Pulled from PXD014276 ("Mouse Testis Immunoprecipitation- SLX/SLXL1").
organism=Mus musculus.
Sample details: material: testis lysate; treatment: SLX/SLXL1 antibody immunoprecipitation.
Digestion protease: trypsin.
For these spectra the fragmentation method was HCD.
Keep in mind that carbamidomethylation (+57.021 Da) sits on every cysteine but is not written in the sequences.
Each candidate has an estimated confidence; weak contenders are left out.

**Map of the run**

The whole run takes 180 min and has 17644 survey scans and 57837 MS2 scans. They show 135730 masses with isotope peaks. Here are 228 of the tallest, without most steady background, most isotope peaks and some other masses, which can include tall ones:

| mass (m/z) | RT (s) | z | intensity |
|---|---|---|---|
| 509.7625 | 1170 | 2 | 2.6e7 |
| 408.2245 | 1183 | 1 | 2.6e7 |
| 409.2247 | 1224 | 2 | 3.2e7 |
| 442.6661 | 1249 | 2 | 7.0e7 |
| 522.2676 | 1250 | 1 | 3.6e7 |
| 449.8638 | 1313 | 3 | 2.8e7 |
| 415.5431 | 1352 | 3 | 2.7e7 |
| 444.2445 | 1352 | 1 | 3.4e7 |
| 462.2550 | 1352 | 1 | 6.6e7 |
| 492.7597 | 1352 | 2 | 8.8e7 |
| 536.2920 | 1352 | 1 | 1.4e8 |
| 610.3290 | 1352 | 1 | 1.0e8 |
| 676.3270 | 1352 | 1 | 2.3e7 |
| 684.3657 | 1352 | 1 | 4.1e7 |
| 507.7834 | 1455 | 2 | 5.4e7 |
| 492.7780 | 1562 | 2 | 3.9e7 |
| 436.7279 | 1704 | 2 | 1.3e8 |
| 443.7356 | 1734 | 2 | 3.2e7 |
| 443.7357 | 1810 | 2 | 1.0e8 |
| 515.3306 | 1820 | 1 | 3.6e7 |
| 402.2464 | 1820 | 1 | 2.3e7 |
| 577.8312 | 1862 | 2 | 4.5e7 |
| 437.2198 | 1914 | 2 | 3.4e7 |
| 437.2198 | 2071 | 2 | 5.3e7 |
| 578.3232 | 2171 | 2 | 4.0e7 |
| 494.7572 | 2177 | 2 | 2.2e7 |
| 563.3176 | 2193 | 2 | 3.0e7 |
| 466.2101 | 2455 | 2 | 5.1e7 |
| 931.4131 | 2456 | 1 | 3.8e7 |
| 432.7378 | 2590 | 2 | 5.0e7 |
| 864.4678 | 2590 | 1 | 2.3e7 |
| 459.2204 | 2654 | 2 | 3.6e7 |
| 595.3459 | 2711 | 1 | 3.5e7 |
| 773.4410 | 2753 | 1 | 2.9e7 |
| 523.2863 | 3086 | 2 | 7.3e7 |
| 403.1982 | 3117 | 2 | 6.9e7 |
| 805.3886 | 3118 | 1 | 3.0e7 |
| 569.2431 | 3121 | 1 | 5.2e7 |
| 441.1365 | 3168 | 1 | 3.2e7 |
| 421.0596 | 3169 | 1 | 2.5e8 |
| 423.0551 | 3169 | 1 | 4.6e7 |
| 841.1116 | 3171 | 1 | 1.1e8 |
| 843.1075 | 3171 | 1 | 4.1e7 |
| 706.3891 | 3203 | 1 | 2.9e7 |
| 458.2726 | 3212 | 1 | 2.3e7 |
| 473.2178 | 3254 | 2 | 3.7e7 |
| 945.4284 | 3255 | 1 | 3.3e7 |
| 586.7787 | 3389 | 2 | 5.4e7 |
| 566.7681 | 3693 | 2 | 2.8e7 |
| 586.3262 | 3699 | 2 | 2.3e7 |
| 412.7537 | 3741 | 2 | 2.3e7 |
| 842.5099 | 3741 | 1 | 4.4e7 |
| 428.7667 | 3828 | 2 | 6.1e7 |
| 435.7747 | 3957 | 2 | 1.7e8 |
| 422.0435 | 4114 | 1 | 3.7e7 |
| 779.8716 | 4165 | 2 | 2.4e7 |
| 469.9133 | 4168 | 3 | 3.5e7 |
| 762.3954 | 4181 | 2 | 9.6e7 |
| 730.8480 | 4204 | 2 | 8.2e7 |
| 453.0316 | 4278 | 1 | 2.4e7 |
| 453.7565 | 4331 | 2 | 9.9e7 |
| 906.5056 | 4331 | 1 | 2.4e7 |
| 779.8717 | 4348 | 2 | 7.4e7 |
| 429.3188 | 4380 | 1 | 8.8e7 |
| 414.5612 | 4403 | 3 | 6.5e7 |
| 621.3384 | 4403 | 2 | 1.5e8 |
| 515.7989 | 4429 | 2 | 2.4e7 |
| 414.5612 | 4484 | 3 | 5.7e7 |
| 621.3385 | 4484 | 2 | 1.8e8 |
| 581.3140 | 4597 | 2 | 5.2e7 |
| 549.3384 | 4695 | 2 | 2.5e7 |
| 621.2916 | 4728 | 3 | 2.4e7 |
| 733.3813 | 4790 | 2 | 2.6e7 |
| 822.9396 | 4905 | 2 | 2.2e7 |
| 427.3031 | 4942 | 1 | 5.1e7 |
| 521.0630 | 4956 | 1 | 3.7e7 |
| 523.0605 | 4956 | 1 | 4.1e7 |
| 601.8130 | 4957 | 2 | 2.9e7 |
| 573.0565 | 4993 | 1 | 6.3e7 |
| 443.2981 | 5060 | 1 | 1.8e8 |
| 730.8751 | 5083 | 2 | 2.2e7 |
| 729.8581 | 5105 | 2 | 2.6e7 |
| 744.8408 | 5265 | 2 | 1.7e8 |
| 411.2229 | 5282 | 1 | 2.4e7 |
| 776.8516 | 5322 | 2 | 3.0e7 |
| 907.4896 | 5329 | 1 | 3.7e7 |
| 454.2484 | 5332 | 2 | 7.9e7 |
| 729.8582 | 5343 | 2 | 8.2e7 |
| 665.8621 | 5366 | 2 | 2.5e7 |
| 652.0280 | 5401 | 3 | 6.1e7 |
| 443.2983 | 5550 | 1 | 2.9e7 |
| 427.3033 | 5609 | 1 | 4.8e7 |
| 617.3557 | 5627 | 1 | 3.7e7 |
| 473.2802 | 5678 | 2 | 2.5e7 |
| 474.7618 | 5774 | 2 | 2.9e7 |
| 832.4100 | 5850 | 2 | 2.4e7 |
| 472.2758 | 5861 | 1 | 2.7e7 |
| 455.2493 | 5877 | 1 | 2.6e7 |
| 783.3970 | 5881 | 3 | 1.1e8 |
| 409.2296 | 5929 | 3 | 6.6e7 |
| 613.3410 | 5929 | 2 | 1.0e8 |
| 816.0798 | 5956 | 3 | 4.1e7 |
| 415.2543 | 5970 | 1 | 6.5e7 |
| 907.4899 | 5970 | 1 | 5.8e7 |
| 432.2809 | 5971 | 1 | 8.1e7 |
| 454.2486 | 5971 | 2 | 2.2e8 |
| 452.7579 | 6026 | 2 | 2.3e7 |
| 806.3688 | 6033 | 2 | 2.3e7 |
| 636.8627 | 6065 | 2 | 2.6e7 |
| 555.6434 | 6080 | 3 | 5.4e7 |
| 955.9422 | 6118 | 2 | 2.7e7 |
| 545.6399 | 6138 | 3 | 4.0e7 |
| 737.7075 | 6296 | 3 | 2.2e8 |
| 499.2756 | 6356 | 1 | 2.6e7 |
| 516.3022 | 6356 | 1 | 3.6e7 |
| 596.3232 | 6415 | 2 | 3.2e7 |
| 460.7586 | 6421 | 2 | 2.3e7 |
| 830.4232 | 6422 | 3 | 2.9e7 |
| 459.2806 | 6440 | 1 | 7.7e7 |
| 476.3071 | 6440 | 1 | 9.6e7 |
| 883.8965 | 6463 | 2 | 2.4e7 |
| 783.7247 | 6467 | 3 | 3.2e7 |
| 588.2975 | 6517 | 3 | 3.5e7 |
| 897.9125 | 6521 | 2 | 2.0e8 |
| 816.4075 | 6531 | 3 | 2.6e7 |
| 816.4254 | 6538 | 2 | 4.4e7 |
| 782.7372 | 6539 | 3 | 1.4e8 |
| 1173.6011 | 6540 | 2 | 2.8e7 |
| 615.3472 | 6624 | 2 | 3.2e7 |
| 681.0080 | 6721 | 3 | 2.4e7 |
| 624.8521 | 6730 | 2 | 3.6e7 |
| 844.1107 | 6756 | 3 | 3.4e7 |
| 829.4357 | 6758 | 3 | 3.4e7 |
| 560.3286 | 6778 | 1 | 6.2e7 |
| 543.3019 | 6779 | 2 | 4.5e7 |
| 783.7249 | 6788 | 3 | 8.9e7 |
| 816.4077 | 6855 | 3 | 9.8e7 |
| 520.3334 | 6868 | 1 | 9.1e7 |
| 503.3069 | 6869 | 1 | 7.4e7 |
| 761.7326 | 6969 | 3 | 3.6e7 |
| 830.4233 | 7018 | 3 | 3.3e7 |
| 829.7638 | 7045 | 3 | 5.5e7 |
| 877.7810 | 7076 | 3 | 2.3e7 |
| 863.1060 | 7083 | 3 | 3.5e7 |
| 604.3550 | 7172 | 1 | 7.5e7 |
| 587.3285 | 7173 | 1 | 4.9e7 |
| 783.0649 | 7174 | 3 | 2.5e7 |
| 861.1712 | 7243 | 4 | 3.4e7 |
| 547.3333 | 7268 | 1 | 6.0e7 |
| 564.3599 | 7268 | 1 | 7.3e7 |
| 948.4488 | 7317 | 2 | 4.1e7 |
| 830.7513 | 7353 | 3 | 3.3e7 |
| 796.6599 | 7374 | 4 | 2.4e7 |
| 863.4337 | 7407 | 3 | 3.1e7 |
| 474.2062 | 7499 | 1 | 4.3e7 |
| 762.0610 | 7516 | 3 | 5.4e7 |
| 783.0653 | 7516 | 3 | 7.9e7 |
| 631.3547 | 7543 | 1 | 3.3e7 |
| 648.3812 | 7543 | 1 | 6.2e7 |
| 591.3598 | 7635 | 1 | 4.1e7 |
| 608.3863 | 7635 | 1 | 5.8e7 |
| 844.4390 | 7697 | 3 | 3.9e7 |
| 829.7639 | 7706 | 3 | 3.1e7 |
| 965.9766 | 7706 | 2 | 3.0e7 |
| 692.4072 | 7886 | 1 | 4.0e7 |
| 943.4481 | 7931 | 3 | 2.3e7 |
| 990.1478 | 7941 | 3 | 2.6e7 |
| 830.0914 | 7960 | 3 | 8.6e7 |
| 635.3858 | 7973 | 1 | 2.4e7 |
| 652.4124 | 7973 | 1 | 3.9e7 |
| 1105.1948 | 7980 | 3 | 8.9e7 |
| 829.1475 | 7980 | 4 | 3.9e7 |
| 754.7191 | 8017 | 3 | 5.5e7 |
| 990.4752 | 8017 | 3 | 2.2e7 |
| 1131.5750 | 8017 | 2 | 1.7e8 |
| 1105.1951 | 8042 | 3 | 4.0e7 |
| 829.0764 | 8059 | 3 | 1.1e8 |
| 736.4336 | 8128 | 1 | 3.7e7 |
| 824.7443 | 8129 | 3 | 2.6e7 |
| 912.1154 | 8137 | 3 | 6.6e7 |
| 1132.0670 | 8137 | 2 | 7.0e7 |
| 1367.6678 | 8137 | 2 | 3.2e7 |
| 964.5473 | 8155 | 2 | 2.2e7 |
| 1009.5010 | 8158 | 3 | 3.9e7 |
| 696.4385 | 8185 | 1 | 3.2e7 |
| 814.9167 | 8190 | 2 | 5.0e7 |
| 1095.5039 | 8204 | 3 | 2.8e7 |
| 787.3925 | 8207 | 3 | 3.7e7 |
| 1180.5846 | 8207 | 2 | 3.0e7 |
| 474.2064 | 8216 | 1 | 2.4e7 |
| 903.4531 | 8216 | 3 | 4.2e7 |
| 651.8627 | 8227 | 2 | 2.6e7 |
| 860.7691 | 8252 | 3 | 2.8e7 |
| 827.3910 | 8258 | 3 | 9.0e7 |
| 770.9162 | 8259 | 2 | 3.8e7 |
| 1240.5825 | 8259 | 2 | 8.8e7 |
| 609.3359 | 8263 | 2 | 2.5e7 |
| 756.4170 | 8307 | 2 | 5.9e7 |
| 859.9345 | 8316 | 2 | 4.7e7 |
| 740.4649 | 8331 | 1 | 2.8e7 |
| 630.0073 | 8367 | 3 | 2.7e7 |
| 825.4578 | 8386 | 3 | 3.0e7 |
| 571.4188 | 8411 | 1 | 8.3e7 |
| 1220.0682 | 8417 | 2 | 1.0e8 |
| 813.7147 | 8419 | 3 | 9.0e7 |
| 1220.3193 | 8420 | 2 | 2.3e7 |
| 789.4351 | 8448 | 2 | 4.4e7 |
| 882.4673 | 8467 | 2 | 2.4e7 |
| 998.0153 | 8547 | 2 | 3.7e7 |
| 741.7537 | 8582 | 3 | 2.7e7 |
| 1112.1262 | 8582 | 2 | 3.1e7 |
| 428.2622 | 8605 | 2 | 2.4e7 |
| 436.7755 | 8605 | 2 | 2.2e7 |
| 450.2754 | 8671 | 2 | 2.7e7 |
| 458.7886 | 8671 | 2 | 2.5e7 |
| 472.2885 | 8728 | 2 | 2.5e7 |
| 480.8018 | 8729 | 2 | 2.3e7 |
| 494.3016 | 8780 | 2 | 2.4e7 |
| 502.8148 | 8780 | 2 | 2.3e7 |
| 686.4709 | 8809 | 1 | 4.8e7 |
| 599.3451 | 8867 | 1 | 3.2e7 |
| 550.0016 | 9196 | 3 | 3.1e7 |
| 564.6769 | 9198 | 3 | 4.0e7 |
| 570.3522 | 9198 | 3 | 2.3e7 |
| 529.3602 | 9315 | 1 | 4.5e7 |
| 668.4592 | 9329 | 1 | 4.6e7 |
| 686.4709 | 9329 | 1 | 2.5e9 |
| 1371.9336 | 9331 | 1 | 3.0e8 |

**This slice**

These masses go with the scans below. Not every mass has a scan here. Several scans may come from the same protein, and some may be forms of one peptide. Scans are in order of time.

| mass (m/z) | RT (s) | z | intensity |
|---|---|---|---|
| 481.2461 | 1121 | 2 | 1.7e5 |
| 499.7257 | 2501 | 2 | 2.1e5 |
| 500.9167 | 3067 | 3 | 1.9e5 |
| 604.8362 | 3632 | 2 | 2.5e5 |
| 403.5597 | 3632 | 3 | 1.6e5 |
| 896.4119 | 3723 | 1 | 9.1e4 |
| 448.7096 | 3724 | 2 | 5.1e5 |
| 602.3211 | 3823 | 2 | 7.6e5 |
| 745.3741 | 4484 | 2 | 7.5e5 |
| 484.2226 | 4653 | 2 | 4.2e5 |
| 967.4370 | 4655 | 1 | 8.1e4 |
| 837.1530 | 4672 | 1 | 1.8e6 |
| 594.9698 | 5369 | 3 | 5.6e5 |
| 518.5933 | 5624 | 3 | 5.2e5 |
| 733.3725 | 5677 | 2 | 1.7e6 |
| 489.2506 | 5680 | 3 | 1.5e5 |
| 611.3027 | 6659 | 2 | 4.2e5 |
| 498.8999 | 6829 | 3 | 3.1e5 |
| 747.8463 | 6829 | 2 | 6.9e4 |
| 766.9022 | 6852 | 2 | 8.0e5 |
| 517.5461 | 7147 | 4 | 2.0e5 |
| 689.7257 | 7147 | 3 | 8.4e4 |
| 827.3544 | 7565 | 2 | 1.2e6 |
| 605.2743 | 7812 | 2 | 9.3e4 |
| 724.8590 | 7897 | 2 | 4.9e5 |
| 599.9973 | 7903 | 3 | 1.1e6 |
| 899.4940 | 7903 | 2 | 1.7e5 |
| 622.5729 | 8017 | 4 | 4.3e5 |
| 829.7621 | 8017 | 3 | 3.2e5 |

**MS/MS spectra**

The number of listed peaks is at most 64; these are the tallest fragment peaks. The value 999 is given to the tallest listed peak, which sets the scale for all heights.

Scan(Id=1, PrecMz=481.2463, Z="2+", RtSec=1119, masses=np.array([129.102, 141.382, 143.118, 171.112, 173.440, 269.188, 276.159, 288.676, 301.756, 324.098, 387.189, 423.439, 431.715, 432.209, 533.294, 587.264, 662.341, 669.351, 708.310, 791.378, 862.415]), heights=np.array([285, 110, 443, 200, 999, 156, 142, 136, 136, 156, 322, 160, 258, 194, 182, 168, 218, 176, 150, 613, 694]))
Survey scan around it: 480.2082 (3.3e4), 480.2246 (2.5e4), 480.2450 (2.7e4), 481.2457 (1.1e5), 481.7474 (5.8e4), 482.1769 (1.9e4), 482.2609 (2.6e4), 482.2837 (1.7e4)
Ranked matches:
1. VAEEKEEK - near certain, 99%
Source protein: Centrosome and spindle pole associated protein 1 (Cspp1, B2RX88)
What each peak is:
862.415: y7
791.378: y6
143.118: a2
387.189: y3-H2O
129.102: y1-H2O
431.715: y7^2+
662.341: y5
171.112: b2
533.294: y4
276.159: y2

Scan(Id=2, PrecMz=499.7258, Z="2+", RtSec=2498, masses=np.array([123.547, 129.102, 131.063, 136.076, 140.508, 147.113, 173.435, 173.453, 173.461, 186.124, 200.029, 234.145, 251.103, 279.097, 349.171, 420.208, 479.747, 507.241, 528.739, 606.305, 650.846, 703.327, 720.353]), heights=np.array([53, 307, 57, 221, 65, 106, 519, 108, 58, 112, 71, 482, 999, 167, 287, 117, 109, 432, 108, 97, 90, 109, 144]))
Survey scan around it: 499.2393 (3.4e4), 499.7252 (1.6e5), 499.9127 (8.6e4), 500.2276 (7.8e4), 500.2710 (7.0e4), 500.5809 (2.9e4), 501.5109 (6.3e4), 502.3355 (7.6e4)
Ranked matches:
1. DYNVSAN(deam)SK - near certain, 99%
Source protein: L-lactate dehydrogenase C chain (Ldhc, P00342)
What each peak is:
251.103: a2
234.145: y2
507.241: y5
129.102: y1-H2O
349.171: y3
136.076: Y immonium
279.097: b2
720.353: y7
420.208: y4
703.327: y7-NH3
147.113: y1
606.305: y6

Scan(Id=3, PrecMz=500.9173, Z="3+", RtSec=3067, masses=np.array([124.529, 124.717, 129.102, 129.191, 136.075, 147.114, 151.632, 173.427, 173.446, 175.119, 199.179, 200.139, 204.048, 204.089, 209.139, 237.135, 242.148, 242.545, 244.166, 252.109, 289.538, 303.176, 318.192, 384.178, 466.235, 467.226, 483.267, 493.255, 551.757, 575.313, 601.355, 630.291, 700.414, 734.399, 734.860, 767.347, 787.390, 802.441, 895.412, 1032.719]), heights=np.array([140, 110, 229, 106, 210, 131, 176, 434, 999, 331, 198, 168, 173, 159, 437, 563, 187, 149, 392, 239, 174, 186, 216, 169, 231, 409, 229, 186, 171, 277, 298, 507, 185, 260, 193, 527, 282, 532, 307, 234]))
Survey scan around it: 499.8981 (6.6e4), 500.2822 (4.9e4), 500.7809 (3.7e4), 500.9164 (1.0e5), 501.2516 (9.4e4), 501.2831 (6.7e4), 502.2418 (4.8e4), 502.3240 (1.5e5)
Ranked matches:
1. HNLQLQHYYER - near certain, 99%
Source protein: Centrosome and spindle pole associated protein 1 (Cspp1, B2RX88)
What each peak is:
767.347: y5
630.291: y4
467.226: y3
175.119: y1
895.412: y6
734.399: b6
252.109: b2
136.075: Y immonium
493.255: b4
384.178: y5^2+

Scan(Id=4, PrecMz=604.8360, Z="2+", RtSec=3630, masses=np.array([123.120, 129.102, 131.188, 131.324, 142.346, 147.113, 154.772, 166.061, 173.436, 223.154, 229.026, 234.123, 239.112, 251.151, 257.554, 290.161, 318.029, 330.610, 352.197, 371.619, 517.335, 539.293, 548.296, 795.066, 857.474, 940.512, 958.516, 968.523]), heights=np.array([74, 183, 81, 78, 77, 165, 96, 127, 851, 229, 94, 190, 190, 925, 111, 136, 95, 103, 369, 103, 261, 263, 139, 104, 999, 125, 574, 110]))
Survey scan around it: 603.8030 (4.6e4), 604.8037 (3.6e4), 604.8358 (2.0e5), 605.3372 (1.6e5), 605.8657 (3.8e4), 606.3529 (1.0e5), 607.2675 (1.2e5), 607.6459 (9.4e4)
Ranked matches:
1. LHTPQDGLSLK - near certain, 99%
Source protein: Centrosome and spindle pole associated protein 1 (Cspp1, B2RX88)
What each peak is:
857.474: y8
251.151: b2
958.516: y9
352.197: b3
539.293: y10-H2O^2+
517.335: y5
223.154: a2
239.112: internal HT
129.102: y1-H2O
147.113: y1
548.296: y10^2+
940.512: y9-H2O

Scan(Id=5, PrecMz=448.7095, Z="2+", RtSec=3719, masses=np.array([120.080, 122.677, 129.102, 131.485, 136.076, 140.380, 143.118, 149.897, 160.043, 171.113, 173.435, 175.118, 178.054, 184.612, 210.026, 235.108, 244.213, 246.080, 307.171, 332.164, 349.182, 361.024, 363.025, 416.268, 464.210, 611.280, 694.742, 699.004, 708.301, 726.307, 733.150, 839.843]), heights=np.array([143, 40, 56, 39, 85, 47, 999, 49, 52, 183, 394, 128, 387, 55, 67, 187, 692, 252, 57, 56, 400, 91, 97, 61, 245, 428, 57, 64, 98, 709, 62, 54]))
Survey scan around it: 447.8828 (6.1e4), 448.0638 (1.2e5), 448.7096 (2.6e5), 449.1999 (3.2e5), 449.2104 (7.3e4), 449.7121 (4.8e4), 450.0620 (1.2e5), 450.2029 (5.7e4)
Ranked matches:
1. GLDFDSSR - near certain, 99%
Source protein: Centrosome and spindle pole associated protein 1 (Cspp1, B2RX88)
What each peak is:
143.118: a2
726.307: y6
611.280: y5
349.182: y3
464.210: y4
171.113: b2
120.080: F immonium
175.118: y1
708.301: y6-H2O

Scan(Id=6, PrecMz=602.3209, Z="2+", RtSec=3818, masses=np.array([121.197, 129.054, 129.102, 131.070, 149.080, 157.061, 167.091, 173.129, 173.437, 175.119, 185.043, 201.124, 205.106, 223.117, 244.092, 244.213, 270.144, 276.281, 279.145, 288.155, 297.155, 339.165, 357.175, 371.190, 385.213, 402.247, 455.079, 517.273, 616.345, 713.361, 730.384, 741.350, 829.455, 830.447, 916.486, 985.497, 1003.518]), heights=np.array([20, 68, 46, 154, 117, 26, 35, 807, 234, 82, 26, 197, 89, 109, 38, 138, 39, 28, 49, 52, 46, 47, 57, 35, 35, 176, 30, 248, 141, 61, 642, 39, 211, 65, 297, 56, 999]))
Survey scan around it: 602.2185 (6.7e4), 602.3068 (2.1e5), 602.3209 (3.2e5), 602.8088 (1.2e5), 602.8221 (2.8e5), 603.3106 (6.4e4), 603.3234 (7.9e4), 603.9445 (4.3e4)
Ranked matches:
1. SISSVNVDQVR - near certain, 99%
Source protein: Centrosome and spindle pole associated protein 1 (Cspp1, B2RX88)
What each peak is:
1003.518: y9
173.129: a2
730.384: y6
916.486: y8
517.273: y4
829.455: y7
201.124: b2
402.247: y3
616.345: y5
175.119: y1
713.361: y6-NH3
357.175: b4-H2O
288.155: b3
270.144: b3-H2O
244.092: internal DQ

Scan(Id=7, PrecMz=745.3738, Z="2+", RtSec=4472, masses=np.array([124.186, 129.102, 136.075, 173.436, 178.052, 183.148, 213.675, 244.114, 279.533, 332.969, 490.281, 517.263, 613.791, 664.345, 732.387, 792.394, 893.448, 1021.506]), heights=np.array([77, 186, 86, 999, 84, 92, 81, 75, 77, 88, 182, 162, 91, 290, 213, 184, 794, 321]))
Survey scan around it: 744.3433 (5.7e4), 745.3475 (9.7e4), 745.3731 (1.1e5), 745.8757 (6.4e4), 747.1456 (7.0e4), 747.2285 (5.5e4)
Ranked matches:
1. NSGPLQTQSSPFAR - very likely, 90%
Source protein: Centrosome and spindle pole associated protein 1 (Cspp1, B2RX88)
What each peak is:
893.448: y8
1021.506: y9
664.345: y6
792.394: y7
490.281: y4

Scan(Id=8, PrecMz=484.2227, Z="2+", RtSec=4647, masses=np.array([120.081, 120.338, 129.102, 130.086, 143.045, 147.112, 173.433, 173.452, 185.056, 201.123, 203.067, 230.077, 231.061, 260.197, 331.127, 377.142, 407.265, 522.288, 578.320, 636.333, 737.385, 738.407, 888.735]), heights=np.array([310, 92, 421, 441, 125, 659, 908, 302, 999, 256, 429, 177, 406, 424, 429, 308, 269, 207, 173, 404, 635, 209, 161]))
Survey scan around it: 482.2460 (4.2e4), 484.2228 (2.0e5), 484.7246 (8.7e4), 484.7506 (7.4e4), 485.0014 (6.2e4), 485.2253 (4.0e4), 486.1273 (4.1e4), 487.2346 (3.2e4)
Ranked matches:
1. DDTNDFLK - near certain, 99%
Source protein: Centrosome and spindle pole associated protein 1 (Cspp1, B2RX88)
What each peak is:
147.112: y1
737.385: y6
130.086: y1-NH3
331.127: internal DTN
203.067: a2
260.197: y2
129.102: y1-H2O
231.061: b2
636.333: y5
120.081: F immonium
407.265: y3
522.288: y4
230.077: internal ND

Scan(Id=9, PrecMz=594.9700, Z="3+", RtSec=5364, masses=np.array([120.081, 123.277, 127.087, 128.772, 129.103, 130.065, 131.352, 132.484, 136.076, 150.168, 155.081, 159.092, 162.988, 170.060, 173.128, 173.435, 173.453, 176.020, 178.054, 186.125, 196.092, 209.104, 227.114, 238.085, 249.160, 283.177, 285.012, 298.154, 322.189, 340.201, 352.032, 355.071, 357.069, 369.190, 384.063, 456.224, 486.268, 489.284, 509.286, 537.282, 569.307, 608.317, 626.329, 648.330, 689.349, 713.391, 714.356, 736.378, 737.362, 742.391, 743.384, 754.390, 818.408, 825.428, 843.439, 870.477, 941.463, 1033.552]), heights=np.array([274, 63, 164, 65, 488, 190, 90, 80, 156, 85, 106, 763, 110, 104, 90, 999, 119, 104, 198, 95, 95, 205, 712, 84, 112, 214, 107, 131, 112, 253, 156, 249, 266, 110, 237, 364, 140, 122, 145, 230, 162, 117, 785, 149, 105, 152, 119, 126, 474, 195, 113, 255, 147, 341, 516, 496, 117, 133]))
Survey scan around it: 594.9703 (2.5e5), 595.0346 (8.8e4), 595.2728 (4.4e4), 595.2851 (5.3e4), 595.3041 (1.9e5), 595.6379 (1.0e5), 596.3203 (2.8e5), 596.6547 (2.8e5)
Ranked matches:
1. GPGKPGTFTWQGLSAAHA - near certain, 99%
Source protein: Centrosome and spindle pole associated protein 1 (Cspp1, B2RX88)
What each peak is:
626.329: y7
159.092: W immonium
227.114: y2
843.439: b9
737.362: y8-NH3
456.224: y5
825.428: b9-H2O
120.081: F immonium
754.390: y8
340.201: b4
283.177: internal PGK
209.104: y2-H2O
742.391: b8
127.087: a2
569.307: y6
298.154: y3
736.378: y8-H2O
608.317: y7-H2O
743.384: b15^2+
322.189: b4-H2O
369.190: y4
155.081: b2
186.125: internal GK

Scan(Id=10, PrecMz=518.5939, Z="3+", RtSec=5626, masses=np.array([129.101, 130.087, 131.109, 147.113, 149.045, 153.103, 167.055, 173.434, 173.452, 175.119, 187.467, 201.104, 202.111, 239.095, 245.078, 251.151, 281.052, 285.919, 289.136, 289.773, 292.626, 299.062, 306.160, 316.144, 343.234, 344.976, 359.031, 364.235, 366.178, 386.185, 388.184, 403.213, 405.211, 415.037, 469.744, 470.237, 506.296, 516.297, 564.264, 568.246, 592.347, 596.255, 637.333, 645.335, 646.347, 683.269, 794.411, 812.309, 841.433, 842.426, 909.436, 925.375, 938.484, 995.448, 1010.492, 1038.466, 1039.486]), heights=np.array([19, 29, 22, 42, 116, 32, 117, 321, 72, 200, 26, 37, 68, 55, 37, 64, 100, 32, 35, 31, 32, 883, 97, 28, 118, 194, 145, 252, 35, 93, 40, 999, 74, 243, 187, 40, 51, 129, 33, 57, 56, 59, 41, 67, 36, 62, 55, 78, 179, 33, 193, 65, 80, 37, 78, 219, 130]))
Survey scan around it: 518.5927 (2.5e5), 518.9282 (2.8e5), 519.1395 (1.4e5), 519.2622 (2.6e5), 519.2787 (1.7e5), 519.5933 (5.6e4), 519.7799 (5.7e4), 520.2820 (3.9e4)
Ranked matches:
1. LLHLDSDDEIPMR - near certain, 99%
Source protein: Centrosome and spindle pole associated protein 1 (Cspp1, B2RX88)
What each peak is:
403.213: y3
364.235: b3
1038.466: b9
175.119: y1
909.436: b8
516.297: y4
306.160: y2
386.185: y3-NH3
202.111: y3^2+
645.335: y5
592.347: b5
794.411: b7
366.178: internal HLD
289.136: y2-NH3

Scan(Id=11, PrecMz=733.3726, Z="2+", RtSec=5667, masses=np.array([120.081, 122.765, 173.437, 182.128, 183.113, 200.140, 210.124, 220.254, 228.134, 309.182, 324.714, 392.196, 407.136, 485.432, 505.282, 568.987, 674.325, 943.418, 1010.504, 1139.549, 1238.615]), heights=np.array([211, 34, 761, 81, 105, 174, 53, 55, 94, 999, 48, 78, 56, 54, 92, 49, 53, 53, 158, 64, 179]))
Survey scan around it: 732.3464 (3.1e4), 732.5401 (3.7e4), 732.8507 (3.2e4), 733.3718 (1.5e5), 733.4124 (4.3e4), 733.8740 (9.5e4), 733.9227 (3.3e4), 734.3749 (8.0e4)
Ranked matches:
1. QVVEGGYEVLNMK - very likely, 90%
Source protein: L-lactate dehydrogenase C chain (Ldhc, P00342)
What each peak is:
1238.615: y11
200.140: a2
1010.504: y9
228.134: b2
505.282: y4
392.196: y3
1139.549: y10
210.124: b2-H2O

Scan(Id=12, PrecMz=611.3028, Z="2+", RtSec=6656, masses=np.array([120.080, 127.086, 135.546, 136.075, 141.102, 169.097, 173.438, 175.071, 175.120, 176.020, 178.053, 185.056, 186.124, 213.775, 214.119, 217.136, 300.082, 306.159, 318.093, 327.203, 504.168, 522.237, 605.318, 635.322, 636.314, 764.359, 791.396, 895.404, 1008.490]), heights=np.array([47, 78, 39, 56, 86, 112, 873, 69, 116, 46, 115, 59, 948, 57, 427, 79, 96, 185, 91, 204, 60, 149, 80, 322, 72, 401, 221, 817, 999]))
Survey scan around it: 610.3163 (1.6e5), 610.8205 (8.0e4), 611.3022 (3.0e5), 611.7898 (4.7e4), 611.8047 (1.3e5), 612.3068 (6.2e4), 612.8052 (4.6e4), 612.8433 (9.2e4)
Ranked matches:
1. NVIMELSEMR - near certain, 99%
Source protein: Centrosome and spindle pole associated protein 1 (Cspp1, B2RX88)
What each peak is:
1008.490: y8
186.124: a2
895.404: y7
214.119: b2
764.359: y6
635.322: y5
327.203: b3
306.159: y2
522.237: y4
175.120: y1

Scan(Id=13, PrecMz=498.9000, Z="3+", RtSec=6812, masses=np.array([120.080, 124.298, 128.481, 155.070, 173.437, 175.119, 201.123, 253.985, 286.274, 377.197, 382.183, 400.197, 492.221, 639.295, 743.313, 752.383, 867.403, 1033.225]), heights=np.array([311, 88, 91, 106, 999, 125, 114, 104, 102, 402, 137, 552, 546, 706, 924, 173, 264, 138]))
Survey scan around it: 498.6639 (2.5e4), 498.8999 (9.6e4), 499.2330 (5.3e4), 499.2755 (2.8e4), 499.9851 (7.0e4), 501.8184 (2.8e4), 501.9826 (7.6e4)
Ranked matches:
1. ERNPMDIFDMAR - near certain, 99%
Source protein: Centrosome and spindle pole associated protein 1 (Cspp1, B2RX88)
What each peak is:
743.313: b6
639.295: y5
400.197: b3
492.221: y4
377.197: y3
120.080: F immonium
867.403: y7
752.383: y6
382.183: b3-H2O
175.119: y1

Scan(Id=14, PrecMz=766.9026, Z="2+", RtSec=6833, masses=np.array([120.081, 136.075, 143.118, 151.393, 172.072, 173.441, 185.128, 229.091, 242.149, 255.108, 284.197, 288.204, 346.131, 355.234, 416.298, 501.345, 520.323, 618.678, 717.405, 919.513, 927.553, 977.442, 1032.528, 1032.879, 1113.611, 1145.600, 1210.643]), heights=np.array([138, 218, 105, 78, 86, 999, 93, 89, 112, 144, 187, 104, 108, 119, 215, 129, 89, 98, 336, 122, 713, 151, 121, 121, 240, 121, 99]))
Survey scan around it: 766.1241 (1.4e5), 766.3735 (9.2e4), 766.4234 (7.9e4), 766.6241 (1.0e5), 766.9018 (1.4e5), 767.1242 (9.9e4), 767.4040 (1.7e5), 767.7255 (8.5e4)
Ranked matches:
1. GNTFGEPLSELQIK - very likely, 90%
Source protein: Centrosome and spindle pole associated protein 1 (Cspp1, B2RX88)
What each peak is:
927.553: y8
717.405: y6
1113.611: y10
255.108: b3-H2O
120.081: F immonium
501.345: y4
355.234: internal LQI
172.072: b2

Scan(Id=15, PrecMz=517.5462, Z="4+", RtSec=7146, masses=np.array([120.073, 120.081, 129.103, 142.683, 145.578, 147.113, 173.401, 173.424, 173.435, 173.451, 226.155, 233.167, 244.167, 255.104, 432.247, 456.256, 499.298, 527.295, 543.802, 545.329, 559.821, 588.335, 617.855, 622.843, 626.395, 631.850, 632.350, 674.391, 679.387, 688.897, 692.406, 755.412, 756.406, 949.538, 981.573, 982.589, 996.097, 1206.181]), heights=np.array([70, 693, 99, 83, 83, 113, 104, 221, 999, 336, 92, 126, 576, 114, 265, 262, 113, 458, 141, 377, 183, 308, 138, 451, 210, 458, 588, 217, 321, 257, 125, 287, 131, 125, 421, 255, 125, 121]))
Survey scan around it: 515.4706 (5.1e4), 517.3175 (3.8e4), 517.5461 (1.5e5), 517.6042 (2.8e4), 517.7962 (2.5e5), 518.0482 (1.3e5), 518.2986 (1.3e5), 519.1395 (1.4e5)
Ranked matches:
1. LRGEALDLLHGSLFLSTPK - near certain, 99%
Source protein: L-lactate dehydrogenase C chain (Ldhc, P00342)
What each peak is:
120.081: F immonium
632.350: b12^2+ M+1
244.167: y2
631.850: b12^2+
527.295: b5
622.843: b12-H2O^2+
981.573: b9
545.329: y5
679.387: b13-H2O^2+
588.335: b11^2+
755.412: b7
432.247: y4
456.256: b4
674.391: y6-H2O
559.821: b10^2+
543.802: y10^2+
949.538: y9
692.406: y6
499.298: a5
147.113: y1
129.103: y1-H2O
226.155: y2-H2O

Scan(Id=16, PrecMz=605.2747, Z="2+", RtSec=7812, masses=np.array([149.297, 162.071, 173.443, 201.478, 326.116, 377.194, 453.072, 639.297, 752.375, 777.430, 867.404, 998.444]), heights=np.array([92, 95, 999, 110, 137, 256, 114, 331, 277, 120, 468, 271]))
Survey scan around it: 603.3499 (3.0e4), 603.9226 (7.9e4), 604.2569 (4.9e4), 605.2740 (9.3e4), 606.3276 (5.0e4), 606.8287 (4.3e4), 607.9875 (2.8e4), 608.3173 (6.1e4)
Against scan 13, the neutral mass is about 285.14 Da lighter. Shared peaks include that scan's y3, y5, y6 and y7.
Ranked matches:
1. NPMDIFDMAR - near certain, 99%
Source protein: Centrosome and spindle pole associated protein 1 (Cspp1, B2RX88)
What each peak is:
867.404: y7
639.297: y5
752.375: y6
998.444: y8
377.194: y3
326.116: b3-NH3

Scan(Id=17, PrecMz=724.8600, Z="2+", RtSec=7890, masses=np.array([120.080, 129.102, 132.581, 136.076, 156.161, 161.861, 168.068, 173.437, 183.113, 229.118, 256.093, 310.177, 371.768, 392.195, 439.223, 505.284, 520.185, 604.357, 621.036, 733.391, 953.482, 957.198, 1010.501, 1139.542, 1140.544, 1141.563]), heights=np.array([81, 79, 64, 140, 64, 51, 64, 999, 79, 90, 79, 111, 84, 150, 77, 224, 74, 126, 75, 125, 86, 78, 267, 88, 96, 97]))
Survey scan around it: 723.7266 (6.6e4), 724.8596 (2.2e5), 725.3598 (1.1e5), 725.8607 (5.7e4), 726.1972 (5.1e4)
Relative to scan 11, the neutral mass is about 17.03 Da lighter. The peaks in common include that scan's y3, y4, y9 and y10.
Ranked matches:
1. (pyro)-QVVEGGYEVLNMK - near certain, 99%
Source protein: L-lactate dehydrogenase C chain (Ldhc, P00342)
What each peak is:
1010.501: y9
505.284: y4
392.195: y3
136.076: Y immonium
604.357: y5
733.391: y6
310.177: b3
1140.544: y10 M+1
229.118: internal VE
1139.542: y10
953.482: y8
129.102: y1-H2O
183.113: a2
439.223: b4

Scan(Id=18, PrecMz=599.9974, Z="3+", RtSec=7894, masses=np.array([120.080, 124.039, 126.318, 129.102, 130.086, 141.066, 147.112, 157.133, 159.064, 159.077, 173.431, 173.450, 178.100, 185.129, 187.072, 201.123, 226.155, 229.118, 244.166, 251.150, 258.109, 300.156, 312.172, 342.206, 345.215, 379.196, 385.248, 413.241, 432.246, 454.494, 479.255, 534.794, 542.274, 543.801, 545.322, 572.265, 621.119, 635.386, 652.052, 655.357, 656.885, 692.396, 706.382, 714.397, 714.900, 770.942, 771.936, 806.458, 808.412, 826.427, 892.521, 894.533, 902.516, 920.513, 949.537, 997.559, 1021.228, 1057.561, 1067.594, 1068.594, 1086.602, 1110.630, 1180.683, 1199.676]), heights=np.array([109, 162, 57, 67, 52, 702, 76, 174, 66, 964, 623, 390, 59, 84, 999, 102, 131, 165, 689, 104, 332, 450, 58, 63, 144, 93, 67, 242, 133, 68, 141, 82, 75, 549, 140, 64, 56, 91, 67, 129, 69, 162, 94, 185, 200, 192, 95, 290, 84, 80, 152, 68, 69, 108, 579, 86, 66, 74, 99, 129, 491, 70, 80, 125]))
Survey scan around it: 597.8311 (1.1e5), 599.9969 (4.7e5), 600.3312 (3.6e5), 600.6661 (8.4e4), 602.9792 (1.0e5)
Compared with scan 15, this peptide measures about 269.19 Da lighter. Shared peaks include that scan's y1, y2, y4, y5, y6, y9 and y10^2+. Moved by the same mass: scan 15's b4 to 187.072 (b2 here), b5 to 258.109 (b3 here).
Ranked matches:
1. GEALDLLHGSLFLSTPK - near certain, 99%
Source protein: L-lactate dehydrogenase C chain (Ldhc, P00342)
What each peak is:
187.072: b2
159.077: a2
244.166: y2
949.537: y9
543.801: y10^2+
1086.602: y10
300.156: internal ALD
258.109: b3
806.458: y15^2+
413.241: internal ALDL
714.900: y13^2+ M+1
770.942: y14^2+
714.397: y13^2+
157.133: internal AL-CO
229.118: internal LD
692.396: y6
892.521: y8
345.215: y3
545.322: y5
432.246: y4
226.155: y2-H2O
1068.594: y10-H2O
1199.676: y11
120.080: F immonium
251.150: internal LH
201.123: internal SL
185.129: internal AL
534.794: y10-H2O^2+
826.427: b16^2+
147.112: y1
656.885: y12^2+
129.102: y1-H2O
342.206: internal LDL
130.086: y1-NH3

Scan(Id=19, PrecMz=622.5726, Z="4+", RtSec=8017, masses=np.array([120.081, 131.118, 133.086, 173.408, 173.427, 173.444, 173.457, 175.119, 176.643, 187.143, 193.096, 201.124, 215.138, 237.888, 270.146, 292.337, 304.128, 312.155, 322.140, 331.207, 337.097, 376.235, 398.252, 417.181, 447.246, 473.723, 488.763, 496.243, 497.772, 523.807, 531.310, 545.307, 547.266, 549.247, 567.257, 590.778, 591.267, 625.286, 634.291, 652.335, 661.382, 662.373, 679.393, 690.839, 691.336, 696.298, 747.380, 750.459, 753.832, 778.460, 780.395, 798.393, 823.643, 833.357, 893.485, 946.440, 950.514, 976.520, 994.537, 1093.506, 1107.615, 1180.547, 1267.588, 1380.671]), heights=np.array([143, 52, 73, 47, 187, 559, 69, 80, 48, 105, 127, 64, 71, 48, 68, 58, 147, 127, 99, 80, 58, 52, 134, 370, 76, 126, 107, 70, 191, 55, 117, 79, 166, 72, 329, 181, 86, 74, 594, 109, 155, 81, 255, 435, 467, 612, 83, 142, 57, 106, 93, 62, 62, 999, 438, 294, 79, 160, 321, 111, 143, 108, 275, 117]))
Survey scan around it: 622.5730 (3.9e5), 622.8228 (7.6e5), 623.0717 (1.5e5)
Ranked matches:
1. LQRPPSVDTIISSFIHESSMSR - near certain, 99%
Source protein: Centrosome and spindle pole associated protein 1 (Cspp1, B2RX88)
What each peak is:
833.357: y7
696.298: y6
634.291: y11^2+
691.336: y12^2+ M+1
893.485: b8
690.839: y12^2+
417.181: y7^2+
567.257: y5
994.537: b9
946.440: y8
1267.588: y11
679.393: b6
497.772: b9^2+
590.778: y10^2+
547.266: y9^2+
976.520: b9-H2O
661.382: b6-H2O
304.128: internal SSF-H2O
120.081: F immonium
1107.615: b10
750.459: a7
398.252: b3
473.723: y8^2+
1380.671: y12
1093.506: y9
1180.547: y10
488.763: b9-H2O^2+
778.460: b7
187.143: internal TI-CO
322.140: internal SSF
747.380: y13^2+
662.373: b6-NH3
175.119: y1
545.307: b10-H2O^2+
447.246: b8^2+
625.286: y11-H2O^2+
549.247: y5-H2O
215.138: internal TI
496.243: internal PPSVD
201.124: internal IS

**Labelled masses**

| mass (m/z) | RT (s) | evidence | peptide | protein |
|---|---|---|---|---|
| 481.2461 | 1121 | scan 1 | VAEEKEEK | Cspp1 |
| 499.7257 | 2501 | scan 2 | DYNVSAN(deam)SK | Ldhc |
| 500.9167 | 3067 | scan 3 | HNLQLQHYYER | Cspp1 |
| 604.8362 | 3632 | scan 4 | LHTPQDGLSLK | Cspp1 |
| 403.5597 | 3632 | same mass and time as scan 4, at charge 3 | LHTPQDGLSLK | Cspp1 |
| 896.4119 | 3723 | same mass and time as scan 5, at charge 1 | GLDFDSSR | Cspp1 |
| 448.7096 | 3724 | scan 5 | GLDFDSSR | Cspp1 |
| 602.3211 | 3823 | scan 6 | SISSVNVDQVR | Cspp1 |
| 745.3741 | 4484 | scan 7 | NSGPLQTQSSPFAR | Cspp1 |
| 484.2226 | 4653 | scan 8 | DDTNDFLK | Cspp1 |
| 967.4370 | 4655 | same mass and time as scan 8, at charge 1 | DDTNDFLK | Cspp1 |
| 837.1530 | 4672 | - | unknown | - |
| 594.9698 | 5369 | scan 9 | GPGKPGTFTWQGLSAAHA | Cspp1 |
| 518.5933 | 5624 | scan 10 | LLHLDSDDEIPMR | Cspp1 |
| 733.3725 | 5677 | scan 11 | QVVEGGYEVLNMK | Ldhc |
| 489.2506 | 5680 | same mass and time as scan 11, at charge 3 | QVVEGGYEVLNMK | Ldhc |
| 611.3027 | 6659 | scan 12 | NVIMELSEMR | Cspp1 |
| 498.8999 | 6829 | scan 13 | ERNPMDIFDMAR | Cspp1 |
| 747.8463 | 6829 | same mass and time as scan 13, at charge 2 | ERNPMDIFDMAR | Cspp1 |
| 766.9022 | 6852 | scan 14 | GNTFGEPLSELQIK | Cspp1 |
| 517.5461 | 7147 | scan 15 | LRGEALDLLHGSLFLSTPK | Ldhc |
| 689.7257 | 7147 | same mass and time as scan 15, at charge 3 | LRGEALDLLHGSLFLSTPK | Ldhc |
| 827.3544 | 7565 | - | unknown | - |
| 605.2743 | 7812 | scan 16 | NPMDIFDMAR | Cspp1 |
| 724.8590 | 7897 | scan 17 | (pyro)-QVVEGGYEVLNMK | Ldhc |
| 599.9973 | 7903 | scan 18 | GEALDLLHGSLFLSTPK | Ldhc |
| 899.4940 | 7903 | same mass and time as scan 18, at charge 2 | GEALDLLHGSLFLSTPK | Ldhc |
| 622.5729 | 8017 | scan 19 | LQRPPSVDTIISSFIHESSMSR | Cspp1 |
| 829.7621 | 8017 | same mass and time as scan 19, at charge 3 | LQRPPSVDTIISSFIHESSMSR | Cspp1 |

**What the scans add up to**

- Scans 1, 3, 4, 5, 6, 7, 8, 9, 10, 12, 13, 14, 16 and 19: 14 peptides of Centrosome and spindle pole associated protein 1 (Cspp1, B2RX88). These scans cover residues 687-714, 743-750, 806-816, 845-866, 887-896, 910-922, 925-936, 1034-1041, 1086-1115 and 1188-1205 of its 1205 residues.
- Scans 2, 11, 15, 17 and 18: 4 peptides of L-lactate dehydrogenase C chain (Ldhc, P00342). These scans cover residues 58-76, 82-90 and 233-245 of its 332 residues.